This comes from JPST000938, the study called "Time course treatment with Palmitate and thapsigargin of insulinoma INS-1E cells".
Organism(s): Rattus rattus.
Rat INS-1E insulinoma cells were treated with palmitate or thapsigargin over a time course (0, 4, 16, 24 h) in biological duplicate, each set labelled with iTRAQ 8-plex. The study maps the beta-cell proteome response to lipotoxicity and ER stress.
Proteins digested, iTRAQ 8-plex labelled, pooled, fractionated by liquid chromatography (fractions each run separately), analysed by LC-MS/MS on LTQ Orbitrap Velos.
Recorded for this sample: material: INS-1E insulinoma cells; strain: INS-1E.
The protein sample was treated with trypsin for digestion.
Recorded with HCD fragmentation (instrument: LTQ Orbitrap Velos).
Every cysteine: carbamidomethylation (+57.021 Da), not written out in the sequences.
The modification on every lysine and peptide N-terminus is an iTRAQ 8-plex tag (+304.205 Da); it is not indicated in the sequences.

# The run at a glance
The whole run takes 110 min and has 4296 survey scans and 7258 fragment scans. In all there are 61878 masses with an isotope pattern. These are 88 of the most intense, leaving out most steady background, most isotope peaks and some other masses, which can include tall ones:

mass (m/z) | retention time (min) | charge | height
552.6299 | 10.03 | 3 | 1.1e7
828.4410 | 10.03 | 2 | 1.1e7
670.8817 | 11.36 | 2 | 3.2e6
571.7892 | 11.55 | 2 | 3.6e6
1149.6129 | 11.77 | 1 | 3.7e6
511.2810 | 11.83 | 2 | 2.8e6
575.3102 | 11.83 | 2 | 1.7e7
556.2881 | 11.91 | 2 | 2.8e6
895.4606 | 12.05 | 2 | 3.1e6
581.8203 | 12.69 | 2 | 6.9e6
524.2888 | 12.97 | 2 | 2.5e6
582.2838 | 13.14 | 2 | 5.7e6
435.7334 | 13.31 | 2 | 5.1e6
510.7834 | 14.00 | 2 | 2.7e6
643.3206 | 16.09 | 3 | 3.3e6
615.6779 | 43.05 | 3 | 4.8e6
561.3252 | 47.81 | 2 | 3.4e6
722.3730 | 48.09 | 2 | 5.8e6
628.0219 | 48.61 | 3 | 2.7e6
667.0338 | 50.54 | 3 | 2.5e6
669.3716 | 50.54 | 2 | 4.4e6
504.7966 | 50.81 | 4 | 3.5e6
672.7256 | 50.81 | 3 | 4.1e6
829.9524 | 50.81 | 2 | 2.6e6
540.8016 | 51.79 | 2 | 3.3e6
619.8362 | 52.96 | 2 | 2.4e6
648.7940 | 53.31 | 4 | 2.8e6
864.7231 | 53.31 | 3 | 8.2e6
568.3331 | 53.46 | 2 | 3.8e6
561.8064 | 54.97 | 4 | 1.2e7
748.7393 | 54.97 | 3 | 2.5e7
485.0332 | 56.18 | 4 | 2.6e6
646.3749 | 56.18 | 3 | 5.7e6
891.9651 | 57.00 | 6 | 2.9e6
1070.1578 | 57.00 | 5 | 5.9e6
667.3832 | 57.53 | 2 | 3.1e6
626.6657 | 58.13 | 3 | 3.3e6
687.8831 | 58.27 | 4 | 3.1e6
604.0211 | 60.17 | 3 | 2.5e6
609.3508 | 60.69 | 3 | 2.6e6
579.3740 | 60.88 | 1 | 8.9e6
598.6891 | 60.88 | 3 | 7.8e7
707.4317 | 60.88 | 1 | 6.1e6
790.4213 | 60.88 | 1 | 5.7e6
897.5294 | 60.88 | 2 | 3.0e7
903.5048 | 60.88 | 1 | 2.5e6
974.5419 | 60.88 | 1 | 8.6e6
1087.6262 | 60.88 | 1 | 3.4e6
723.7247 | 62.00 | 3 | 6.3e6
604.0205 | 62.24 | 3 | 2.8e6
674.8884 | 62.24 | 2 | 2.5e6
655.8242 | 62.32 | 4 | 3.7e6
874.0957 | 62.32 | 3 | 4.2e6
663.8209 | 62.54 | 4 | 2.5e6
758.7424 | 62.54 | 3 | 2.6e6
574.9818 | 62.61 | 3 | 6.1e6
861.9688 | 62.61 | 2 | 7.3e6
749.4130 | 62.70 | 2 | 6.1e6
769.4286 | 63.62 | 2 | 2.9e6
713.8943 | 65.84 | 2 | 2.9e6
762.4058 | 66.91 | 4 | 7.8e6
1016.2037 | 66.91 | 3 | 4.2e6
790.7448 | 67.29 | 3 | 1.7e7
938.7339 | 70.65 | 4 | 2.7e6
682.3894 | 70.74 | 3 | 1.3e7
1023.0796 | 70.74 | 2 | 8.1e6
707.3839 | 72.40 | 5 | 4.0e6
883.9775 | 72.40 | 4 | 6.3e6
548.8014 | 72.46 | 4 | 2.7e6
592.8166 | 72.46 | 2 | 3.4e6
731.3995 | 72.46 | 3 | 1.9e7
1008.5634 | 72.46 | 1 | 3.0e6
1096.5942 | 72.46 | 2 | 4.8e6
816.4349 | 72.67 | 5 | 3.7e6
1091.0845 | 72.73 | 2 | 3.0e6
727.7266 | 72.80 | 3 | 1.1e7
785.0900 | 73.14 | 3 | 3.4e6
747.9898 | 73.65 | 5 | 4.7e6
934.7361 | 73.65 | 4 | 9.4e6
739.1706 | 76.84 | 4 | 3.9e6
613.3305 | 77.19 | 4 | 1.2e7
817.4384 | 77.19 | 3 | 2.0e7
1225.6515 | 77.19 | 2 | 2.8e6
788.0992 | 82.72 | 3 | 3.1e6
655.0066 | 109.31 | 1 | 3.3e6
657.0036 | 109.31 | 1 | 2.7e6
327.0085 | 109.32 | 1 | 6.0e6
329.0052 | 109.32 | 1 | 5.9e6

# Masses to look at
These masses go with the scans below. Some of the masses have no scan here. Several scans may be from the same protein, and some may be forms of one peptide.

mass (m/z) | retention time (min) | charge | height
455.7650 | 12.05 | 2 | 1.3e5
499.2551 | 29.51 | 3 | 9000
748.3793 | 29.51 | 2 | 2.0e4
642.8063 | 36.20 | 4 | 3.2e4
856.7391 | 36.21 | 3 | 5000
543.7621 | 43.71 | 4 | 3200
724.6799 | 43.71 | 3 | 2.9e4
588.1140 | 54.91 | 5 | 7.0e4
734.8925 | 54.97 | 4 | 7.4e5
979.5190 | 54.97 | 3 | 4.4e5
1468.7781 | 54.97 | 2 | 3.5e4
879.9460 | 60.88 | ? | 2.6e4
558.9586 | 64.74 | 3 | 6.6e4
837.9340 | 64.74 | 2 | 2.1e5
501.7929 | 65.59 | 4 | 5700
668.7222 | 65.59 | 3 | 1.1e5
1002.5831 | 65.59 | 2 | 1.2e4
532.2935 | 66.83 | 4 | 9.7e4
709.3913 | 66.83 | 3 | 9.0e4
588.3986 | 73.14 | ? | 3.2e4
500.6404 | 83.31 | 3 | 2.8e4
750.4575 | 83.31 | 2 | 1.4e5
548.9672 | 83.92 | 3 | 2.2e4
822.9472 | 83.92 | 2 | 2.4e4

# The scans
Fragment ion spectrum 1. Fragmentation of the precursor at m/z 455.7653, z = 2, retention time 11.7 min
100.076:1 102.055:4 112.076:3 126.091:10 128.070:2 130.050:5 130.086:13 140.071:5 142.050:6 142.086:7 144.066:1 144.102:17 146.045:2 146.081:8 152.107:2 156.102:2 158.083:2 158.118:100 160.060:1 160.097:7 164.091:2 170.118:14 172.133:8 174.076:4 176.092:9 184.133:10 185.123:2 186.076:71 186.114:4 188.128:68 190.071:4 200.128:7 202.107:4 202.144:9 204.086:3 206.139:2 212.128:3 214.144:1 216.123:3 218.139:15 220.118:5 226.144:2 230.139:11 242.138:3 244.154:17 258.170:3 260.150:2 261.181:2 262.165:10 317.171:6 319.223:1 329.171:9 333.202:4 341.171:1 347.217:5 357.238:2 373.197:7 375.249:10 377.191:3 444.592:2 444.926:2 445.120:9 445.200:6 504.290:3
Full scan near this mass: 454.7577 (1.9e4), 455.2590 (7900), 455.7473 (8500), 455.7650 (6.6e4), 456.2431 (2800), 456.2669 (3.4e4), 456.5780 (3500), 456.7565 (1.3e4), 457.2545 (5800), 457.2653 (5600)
Fragment assignments: nothing assigned
Likeliest peptide: no reliable match

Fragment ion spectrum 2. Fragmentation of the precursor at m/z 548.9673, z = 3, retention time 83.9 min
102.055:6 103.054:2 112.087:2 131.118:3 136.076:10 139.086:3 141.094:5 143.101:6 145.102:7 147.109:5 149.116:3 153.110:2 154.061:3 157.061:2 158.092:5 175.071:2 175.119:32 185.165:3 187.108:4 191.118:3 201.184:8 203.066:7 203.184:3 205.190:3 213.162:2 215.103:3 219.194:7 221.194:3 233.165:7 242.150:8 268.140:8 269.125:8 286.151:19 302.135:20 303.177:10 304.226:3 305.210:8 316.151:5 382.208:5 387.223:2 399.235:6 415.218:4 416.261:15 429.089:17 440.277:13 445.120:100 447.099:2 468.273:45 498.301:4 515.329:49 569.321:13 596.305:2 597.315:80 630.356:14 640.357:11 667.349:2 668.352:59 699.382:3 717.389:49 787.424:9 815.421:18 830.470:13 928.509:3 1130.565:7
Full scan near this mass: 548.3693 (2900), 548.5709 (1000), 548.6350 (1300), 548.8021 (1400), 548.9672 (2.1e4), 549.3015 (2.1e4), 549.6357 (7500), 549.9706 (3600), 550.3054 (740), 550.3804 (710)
Fragment assignments: 175.119 -> y(1), 303.177 -> y(2), 416.261 -> y(3), 515.329 -> y(4), 630.356 -> y(5), 717.389 -> y(6), 830.470 -> y(7), 468.273 -> b(1), 597.315 -> b(2), 668.352 -> b(3), 815.421 -> b(4), 928.509 -> b(5), 1130.565 -> b(7), 158.092 -> y(1)-NH3, 286.151 -> y(2)-NH3, 399.235 -> y(3)-NH3, 498.301 -> y(4)-NH3, 699.382 -> y(6)-H2O, 440.277 -> a(1), 569.321 -> a(2), 640.357 -> a(3), 787.424 -> a(4), 175.071 -> internal SD-CO, 185.165 -> internal VL-CO, 187.108 -> internal DV-CO, 203.066 -> internal SD, 213.162 -> internal VL, 215.103 -> internal DV, 242.150 -> internal LQ, 302.135 -> internal SDV, 316.151 -> internal ISD, 415.218 -> internal ISDV, 102.055 -> Imm-E, 112.087 -> Imm-R-NH3, 136.076 -> Imm-Y, 305.210 -> intact tag
Likeliest peptide: YEAFISDVLQR [0.99]

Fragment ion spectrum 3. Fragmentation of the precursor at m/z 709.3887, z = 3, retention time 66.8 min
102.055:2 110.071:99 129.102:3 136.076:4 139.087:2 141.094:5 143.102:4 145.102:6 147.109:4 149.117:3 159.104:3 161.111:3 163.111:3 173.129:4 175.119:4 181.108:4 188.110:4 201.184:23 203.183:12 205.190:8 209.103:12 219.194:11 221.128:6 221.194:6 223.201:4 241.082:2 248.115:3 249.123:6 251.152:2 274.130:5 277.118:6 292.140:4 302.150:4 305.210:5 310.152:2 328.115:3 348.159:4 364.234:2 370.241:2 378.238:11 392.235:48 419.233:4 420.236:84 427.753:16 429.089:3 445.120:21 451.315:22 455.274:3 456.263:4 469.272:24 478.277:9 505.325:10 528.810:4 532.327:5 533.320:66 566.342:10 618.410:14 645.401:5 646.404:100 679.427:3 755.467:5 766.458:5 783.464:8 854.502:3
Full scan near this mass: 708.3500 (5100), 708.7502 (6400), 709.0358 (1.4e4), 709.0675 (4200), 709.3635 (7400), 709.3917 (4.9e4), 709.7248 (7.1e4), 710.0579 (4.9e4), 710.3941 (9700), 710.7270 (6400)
Fragment assignments: 451.315 -> y(1), 566.342 -> y(2), 679.427 -> y(3), 766.458 -> y(4), 420.236 -> b(1), 533.320 -> b(2), 646.404 -> b(3), 783.464 -> b(4), 392.235 -> b(4)++, 854.502 -> b(5), 427.753 -> b(5)++, 478.277 -> b(6)++, 469.272 -> b(6)-H2O++, 505.325 -> a(2), 618.410 -> a(3), 755.467 -> a(4), 181.108 -> internal HA-CO, 209.103 -> internal HA, 221.128 -> internal TF-CO, 249.123 -> internal TF, 251.152 -> internal LH, 277.118 -> internal FE, 292.140 -> internal HAT-H2O, 310.152 -> internal HAT, 364.234 -> internal ILH, 102.055 -> Imm-E, 110.071 -> Imm-H, 305.210 -> intact tag
Likeliest peptide: DILHATFEESLDK [0.99]

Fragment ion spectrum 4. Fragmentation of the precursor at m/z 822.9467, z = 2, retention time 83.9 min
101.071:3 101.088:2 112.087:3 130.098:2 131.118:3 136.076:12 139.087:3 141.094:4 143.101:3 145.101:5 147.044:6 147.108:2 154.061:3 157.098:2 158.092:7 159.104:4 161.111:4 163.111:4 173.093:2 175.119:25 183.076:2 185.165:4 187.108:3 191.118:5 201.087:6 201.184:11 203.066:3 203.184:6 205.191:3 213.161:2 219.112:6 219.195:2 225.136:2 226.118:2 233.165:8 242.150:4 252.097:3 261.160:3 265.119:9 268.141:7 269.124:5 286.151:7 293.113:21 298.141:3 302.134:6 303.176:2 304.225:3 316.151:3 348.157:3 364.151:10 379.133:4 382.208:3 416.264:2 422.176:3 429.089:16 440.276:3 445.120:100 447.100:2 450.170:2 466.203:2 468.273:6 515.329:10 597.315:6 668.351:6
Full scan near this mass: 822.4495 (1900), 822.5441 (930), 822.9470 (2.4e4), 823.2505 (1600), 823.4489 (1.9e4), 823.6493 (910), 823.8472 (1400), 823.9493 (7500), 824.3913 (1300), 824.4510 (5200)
The same neutral mass as scan 2, in a different charge state and at about the same time. Shared peaks include scan 2's b(1), b(2), b(3), y(1), y(2), y(3) and y(4).
Fragment assignments: 175.119 -> y(1), 303.176 -> y(2), 416.264 -> y(3), 515.329 -> y(4), 468.273 -> b(1), 597.315 -> b(2), 668.351 -> b(3), 158.092 -> y(1)-NH3, 286.151 -> y(2)-NH3, 440.276 -> a(1), 298.141 -> internal ISD-H2O, 302.134 -> internal SDV, 316.151 -> internal ISD, 348.157 -> internal EAF, 101.071 -> Imm-Q, 112.087 -> Imm-R-NH3, 136.076 -> Imm-Y
Likeliest peptide: YEAFISDVLQR [0.99]

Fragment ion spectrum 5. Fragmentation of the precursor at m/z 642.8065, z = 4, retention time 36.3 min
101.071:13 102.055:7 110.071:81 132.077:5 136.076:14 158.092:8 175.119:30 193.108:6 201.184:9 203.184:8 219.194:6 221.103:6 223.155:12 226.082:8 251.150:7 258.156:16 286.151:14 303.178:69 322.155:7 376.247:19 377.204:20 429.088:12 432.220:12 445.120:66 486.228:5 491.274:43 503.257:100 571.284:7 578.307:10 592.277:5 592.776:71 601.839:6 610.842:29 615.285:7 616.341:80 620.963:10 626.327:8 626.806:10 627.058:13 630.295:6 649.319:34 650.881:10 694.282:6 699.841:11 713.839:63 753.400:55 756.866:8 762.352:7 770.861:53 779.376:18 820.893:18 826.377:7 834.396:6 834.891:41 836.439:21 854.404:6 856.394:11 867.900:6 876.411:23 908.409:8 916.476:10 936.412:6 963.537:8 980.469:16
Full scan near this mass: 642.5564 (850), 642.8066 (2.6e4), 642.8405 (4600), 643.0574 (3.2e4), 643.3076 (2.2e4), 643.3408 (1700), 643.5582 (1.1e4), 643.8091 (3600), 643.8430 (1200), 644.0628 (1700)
Fragment assignments: 175.119 -> y(1), 303.178 -> y(2), 432.220 -> y(3), 503.257 -> y(4), 616.341 -> y(5), 753.400 -> y(6), 377.204 -> y(6)++, 376.247 -> b(1), 491.274 -> b(2), 578.307 -> b(3), 856.394 -> b(5), 592.776 -> b(8)++, 649.319 -> b(9)++, 713.839 -> b(10)++, 770.861 -> b(11)++, 834.891 -> b(12)++, 908.409 -> b(13)++, 158.092 -> y(1)-NH3, 286.151 -> y(2)-NH3, 486.228 -> y(4)-NH3, 836.439 -> y(7)-CH4SO, 762.352 -> b(11)-NH3++, 826.377 -> b(12)-NH3++, 626.806 -> precursor-CH4SO++++, 223.155 -> internal HI-CO, 251.150 -> internal HI, 101.071 -> Imm-Q, 102.055 -> Imm-E, 110.071 -> Imm-H, 136.076 -> Imm-Y, 627.058 -> precursor-CH4SO++++ M+1
Likeliest peptide: ADSYDRGDLENQM[Oxidation]HIAEQR [0.99]

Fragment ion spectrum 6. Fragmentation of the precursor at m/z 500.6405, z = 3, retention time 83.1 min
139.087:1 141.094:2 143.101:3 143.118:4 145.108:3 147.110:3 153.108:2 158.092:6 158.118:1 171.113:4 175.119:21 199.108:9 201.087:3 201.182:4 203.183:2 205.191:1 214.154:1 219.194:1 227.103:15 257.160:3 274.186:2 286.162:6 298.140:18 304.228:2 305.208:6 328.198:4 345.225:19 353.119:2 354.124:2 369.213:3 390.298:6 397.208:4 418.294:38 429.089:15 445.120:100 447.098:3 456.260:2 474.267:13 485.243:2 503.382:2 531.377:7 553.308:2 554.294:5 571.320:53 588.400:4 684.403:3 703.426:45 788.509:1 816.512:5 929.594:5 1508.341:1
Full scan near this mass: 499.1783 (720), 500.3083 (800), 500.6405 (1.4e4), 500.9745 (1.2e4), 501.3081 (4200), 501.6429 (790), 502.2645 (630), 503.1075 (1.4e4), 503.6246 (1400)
Fragment assignments: 175.119 -> y(1), 274.186 -> y(2), 345.225 -> y(3), 474.267 -> y(4), 571.320 -> y(5), 286.162 -> y(5)++, 684.403 -> y(6), 418.294 -> b(1), 531.377 -> b(2), 588.400 -> b(3), 703.426 -> b(4), 816.512 -> b(5), 929.594 -> b(6), 158.092 -> y(1)-NH3, 257.160 -> y(2)-NH3, 328.198 -> y(3)-NH3, 456.260 -> y(4)-H2O, 553.308 -> y(5)-H2O, 554.294 -> y(5)-NH3, 390.298 -> a(1), 503.382 -> a(2), 788.509 -> a(5), 143.118 -> internal LG-CO, 171.113 -> internal LG, 199.108 -> internal PE-CO, 201.087 -> internal EA, 227.103 -> internal PE, 298.140 -> internal PEA, 397.208 -> internal PEAV, 305.208 -> intact tag
Likeliest peptide: LLGDLLPEAVR [0.99]

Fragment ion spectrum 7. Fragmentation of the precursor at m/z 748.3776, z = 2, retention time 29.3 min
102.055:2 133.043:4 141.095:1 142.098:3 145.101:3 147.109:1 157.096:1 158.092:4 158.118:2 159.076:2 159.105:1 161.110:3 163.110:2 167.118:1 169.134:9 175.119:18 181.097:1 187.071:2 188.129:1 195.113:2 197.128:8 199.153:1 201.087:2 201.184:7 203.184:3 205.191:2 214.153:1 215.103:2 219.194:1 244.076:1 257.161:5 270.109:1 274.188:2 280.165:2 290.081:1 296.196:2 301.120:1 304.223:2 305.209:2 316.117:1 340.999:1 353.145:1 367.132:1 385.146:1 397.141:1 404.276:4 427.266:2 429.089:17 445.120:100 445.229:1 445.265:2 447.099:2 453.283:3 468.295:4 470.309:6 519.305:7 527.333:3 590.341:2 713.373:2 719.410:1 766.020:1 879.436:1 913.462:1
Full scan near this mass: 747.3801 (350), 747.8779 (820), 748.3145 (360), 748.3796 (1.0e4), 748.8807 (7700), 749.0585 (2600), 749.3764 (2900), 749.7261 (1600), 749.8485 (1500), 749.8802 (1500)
Fragment assignments: 175.119 -> y(1), 274.188 -> y(2), 470.309 -> y(4), 404.276 -> b(1), 519.305 -> b(2), 590.341 -> b(3), 719.410 -> b(4), 879.436 -> b(5), 158.092 -> y(1)-NH3, 257.161 -> y(2)-NH3, 453.283 -> y(4)-NH3, 713.373 -> y(6)-CH4SO, 913.462 -> y(8)-CH4SO, 102.055 -> Imm-E, 133.043 -> Imm-C(cam), 305.209 -> intact tag
Likeliest peptide: VDAECM[Oxidation]PVVR [0.99]

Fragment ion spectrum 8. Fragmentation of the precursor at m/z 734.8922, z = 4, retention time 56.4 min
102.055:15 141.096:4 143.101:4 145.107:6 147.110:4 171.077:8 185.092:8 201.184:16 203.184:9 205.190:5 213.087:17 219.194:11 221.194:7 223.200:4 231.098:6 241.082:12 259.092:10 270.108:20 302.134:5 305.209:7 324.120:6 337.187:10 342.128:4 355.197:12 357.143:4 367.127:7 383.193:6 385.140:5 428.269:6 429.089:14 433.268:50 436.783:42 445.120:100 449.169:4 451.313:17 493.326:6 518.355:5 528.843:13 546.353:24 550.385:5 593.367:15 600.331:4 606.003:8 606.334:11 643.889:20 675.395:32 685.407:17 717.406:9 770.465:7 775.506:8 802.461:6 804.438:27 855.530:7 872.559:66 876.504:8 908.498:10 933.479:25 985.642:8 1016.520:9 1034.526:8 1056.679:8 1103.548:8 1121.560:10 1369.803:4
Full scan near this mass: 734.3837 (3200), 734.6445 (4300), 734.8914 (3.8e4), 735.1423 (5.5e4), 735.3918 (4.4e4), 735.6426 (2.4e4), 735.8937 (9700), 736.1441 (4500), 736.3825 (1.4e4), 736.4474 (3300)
Fragment assignments: 451.313 -> y(1), 775.506 -> y(4), 872.559 -> y(5), 436.783 -> y(5)++, 985.642 -> y(6), 493.326 -> y(6)++, 1056.679 -> y(7), 528.843 -> y(7)++, 593.367 -> y(8)++, 643.889 -> y(9)++, 717.406 -> y(10)++, 802.461 -> y(12)++, 908.498 -> y(14)++, 606.003 -> y(14)+++, 433.268 -> b(1), 546.353 -> b(2), 675.395 -> b(3), 804.438 -> b(4), 933.479 -> b(5), 1034.526 -> b(6), 1121.560 -> b(7), 855.530 -> y(5)-NH3, 428.269 -> y(5)-NH3++, 1369.803 -> y(10)-CH4SO, 685.407 -> y(10)-CH4SO++, 770.465 -> y(12)-CH4SO++, 876.504 -> y(14)-CH4SO++, 1016.520 -> b(6)-H2O, 1103.548 -> b(7)-H2O, 518.355 -> a(2), 185.092 -> internal SP, 213.087 -> internal PD, 231.098 -> internal ET, 241.082 -> internal EE-H2O, 259.092 -> internal EE, 270.108 -> internal PDG, 302.134 -> internal TEA, 357.143 -> internal SPDG, 383.193 -> internal PDGI, 449.169 -> internal M[Oxidation]TEA, 102.055 -> Imm-E, 305.209 -> intact tag, 606.334 -> y(14)+++ M+1
Likeliest peptide: QLEEETSPDGIM[Oxidation]TEALPPARK [0.99]

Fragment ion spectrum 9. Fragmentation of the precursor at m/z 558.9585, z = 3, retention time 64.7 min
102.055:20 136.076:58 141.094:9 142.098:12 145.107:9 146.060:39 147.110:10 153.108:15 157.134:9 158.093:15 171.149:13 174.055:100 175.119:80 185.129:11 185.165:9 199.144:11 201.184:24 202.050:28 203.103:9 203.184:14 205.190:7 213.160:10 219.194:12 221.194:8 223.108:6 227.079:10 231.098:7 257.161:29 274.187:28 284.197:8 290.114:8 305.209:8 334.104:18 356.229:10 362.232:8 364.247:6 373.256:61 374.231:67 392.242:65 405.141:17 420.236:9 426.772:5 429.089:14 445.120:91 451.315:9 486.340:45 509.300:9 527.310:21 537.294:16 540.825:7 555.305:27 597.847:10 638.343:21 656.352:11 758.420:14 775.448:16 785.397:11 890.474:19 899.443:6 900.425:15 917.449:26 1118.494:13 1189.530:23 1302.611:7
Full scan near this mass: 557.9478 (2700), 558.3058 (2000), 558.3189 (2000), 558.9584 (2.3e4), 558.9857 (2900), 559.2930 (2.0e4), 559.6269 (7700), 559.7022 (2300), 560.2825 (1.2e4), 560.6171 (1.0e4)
Fragment assignments: 175.119 -> y(1), 274.187 -> y(2), 373.256 -> y(3), 486.340 -> y(4), 775.448 -> y(6), 890.474 -> y(7), 392.242 -> b(1), 555.305 -> b(2), 656.352 -> b(3), 785.397 -> b(4), 900.425 -> b(5), 1118.494 -> b(6), 1189.530 -> b(7), 1302.611 -> b(8), 158.093 -> y(1)-NH3, 257.161 -> y(2)-NH3, 356.229 -> y(3)-NH3, 758.420 -> y(6)-NH3, 537.294 -> b(2)-H2O, 638.343 -> b(3)-H2O, 364.247 -> a(1), 527.310 -> a(2), 157.134 -> internal AI-CO, 171.149 -> internal VV-CO, 185.129 -> internal AI, 185.165 -> internal IV-CO, 199.144 -> internal VV, 203.103 -> internal TE-CO, 213.160 -> internal IV, 231.098 -> internal TE, 284.197 -> internal AIV, 290.114 -> internal W[Dioxidation]A, 334.104 -> internal DW[Dioxidation], 405.141 -> internal DW[Dioxidation]A, 102.055 -> Imm-E, 136.076 -> Imm-Y, 305.209 -> intact tag
Likeliest peptide: SYTEDW[Dioxidation]AIVVR [0.90]

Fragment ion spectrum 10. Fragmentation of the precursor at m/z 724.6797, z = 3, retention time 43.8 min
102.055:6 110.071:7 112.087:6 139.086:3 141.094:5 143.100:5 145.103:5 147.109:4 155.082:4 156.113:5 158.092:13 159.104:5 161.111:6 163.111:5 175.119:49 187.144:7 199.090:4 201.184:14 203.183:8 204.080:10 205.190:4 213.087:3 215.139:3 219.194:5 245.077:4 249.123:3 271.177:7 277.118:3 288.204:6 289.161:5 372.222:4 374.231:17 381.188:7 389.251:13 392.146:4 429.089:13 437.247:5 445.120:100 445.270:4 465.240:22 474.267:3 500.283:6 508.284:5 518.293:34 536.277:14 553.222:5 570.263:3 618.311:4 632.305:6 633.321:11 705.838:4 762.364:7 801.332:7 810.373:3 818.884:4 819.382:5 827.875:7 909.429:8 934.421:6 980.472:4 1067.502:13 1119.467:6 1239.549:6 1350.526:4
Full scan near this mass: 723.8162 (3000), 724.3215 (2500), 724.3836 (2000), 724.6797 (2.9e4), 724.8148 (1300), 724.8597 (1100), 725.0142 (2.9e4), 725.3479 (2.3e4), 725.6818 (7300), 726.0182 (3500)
Fragment assignments: 175.119 -> y(1), 288.204 -> y(2), 389.251 -> y(3), 518.293 -> y(4), 762.364 -> y(6), 909.429 -> y(7), 980.472 -> y(8), 1067.502 -> y(9), 1239.549 -> y(11), 818.884 -> y(15)++, 465.240 -> b(1), 536.277 -> b(2), 632.305 -> b(10)++, 705.838 -> b(11)++, 827.875 -> b(13)++, 158.092 -> y(1)-NH3, 271.177 -> y(2)-NH3, 372.222 -> y(3)-NH3, 500.283 -> y(4)-H2O, 810.373 -> y(15)-NH3++, 934.421 -> b(15)-NH3++, 437.247 -> a(1), 508.284 -> a(2), 155.082 -> internal PG, 187.144 -> internal TL-CO, 215.139 -> internal TL, 245.077 -> internal ED, 249.123 -> internal FE-CO, 277.118 -> internal FE, 392.146 -> internal FED, 570.263 -> internal PGSRGD, 102.055 -> Imm-E, 112.087 -> Imm-R-NH3, 819.382 -> y(15)++ M+1
Likeliest peptide: CAPGSRGDSAFEDETLR [0.99]

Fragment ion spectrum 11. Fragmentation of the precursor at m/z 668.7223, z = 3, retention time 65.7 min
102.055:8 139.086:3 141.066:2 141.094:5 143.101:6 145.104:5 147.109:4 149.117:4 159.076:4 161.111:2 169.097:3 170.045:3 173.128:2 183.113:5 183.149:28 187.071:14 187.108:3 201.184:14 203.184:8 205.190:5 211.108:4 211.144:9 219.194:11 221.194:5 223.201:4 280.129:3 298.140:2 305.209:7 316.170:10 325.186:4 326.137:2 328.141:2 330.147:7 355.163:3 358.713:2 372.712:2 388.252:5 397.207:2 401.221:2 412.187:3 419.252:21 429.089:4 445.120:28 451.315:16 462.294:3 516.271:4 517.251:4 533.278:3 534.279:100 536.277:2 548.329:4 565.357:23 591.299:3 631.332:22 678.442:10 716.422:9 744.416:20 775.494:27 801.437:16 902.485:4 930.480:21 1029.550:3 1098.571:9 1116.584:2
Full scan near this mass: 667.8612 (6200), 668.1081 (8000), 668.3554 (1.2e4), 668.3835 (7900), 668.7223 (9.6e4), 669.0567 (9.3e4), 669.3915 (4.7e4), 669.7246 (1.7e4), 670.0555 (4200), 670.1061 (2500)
Fragment assignments: 451.315 -> y(1), 565.357 -> y(2), 678.442 -> y(3), 775.494 -> y(4), 388.252 -> y(4)++, 419.252 -> b(1), 534.279 -> b(2), 631.332 -> b(3), 744.416 -> b(4), 801.437 -> b(5), 930.480 -> b(6), 1029.550 -> b(7), 1116.584 -> b(8), 548.329 -> y(2)-NH3, 516.271 -> b(2)-H2O, 517.251 -> b(2)-NH3, 1098.571 -> b(8)-H2O, 716.422 -> a(4), 902.485 -> a(6), 159.076 -> internal GE-CO, 169.097 -> internal VS-H2O, 183.149 -> internal PI-CO, 187.071 -> internal GE, 187.108 -> internal VS, 211.144 -> internal PI, 325.186 -> internal PLN, 397.207 -> internal PIGE, 102.055 -> Imm-E, 305.209 -> intact tag
Likeliest peptide: NDPIGEVSIPLNK [0.99]

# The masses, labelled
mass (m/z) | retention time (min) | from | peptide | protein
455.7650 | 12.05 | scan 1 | unlabelled | -
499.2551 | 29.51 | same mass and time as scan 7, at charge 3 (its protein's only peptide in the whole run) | VDAECM[Oxidation]PVVR | Lgals3bp (rests on one peptide)
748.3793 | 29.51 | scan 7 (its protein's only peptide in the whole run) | VDAECM[Oxidation]PVVR | Lgals3bp (rests on one peptide)
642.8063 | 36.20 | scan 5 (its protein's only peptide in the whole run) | ADSYDRGDLENQM[Oxidation]HIAEQR | Arih2 (rests on one peptide)
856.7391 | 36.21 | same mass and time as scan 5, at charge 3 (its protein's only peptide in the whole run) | ADSYDRGDLENQM[Oxidation]HIAEQR | Arih2 (rests on one peptide)
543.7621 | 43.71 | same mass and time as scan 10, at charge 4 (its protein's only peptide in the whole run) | CAPGSRGDSAFEDETLR | Tulp3 (rests on one peptide)
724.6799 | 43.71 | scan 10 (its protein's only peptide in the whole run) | CAPGSRGDSAFEDETLR | Tulp3 (rests on one peptide)
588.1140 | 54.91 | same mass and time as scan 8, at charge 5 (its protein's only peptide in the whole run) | QLEEETSPDGIM[Oxidation]TEALPPARK | Ndufb9 (rests on one peptide)
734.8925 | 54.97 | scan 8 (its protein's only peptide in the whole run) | QLEEETSPDGIM[Oxidation]TEALPPARK | Ndufb9 (rests on one peptide)
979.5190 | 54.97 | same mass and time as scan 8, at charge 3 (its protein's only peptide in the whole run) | QLEEETSPDGIM[Oxidation]TEALPPARK | Ndufb9 (rests on one peptide)
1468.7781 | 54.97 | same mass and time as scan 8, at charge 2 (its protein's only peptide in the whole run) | QLEEETSPDGIM[Oxidation]TEALPPARK | Ndufb9 (rests on one peptide)
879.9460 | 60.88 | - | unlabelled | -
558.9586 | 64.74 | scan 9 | SYTEDW[Dioxidation]AIVVR | Dock7
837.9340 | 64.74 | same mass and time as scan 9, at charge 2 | SYTEDW[Dioxidation]AIVVR | Dock7
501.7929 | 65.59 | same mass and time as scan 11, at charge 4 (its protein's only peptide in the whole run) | NDPIGEVSIPLNK | Syt7 (rests on one peptide)
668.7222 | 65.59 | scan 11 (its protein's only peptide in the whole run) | NDPIGEVSIPLNK | Syt7 (rests on one peptide)
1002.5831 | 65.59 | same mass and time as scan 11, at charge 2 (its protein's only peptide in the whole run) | NDPIGEVSIPLNK | Syt7 (rests on one peptide)
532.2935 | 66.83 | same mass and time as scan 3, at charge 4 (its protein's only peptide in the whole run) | DILHATFEESLDK | Gtf3c1 (rests on one peptide)
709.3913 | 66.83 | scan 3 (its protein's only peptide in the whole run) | DILHATFEESLDK | Gtf3c1 (rests on one peptide)
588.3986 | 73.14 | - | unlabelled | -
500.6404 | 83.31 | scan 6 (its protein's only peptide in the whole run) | LLGDLLPEAVR | Irf2bpl (rests on one peptide)
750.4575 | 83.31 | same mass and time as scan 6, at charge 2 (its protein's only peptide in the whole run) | LLGDLLPEAVR | Irf2bpl (rests on one peptide)
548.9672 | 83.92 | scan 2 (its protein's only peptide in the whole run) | YEAFISDVLQR | Uxt (rests on one peptide)
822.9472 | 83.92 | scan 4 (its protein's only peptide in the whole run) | YEAFISDVLQR | Uxt (rests on one peptide)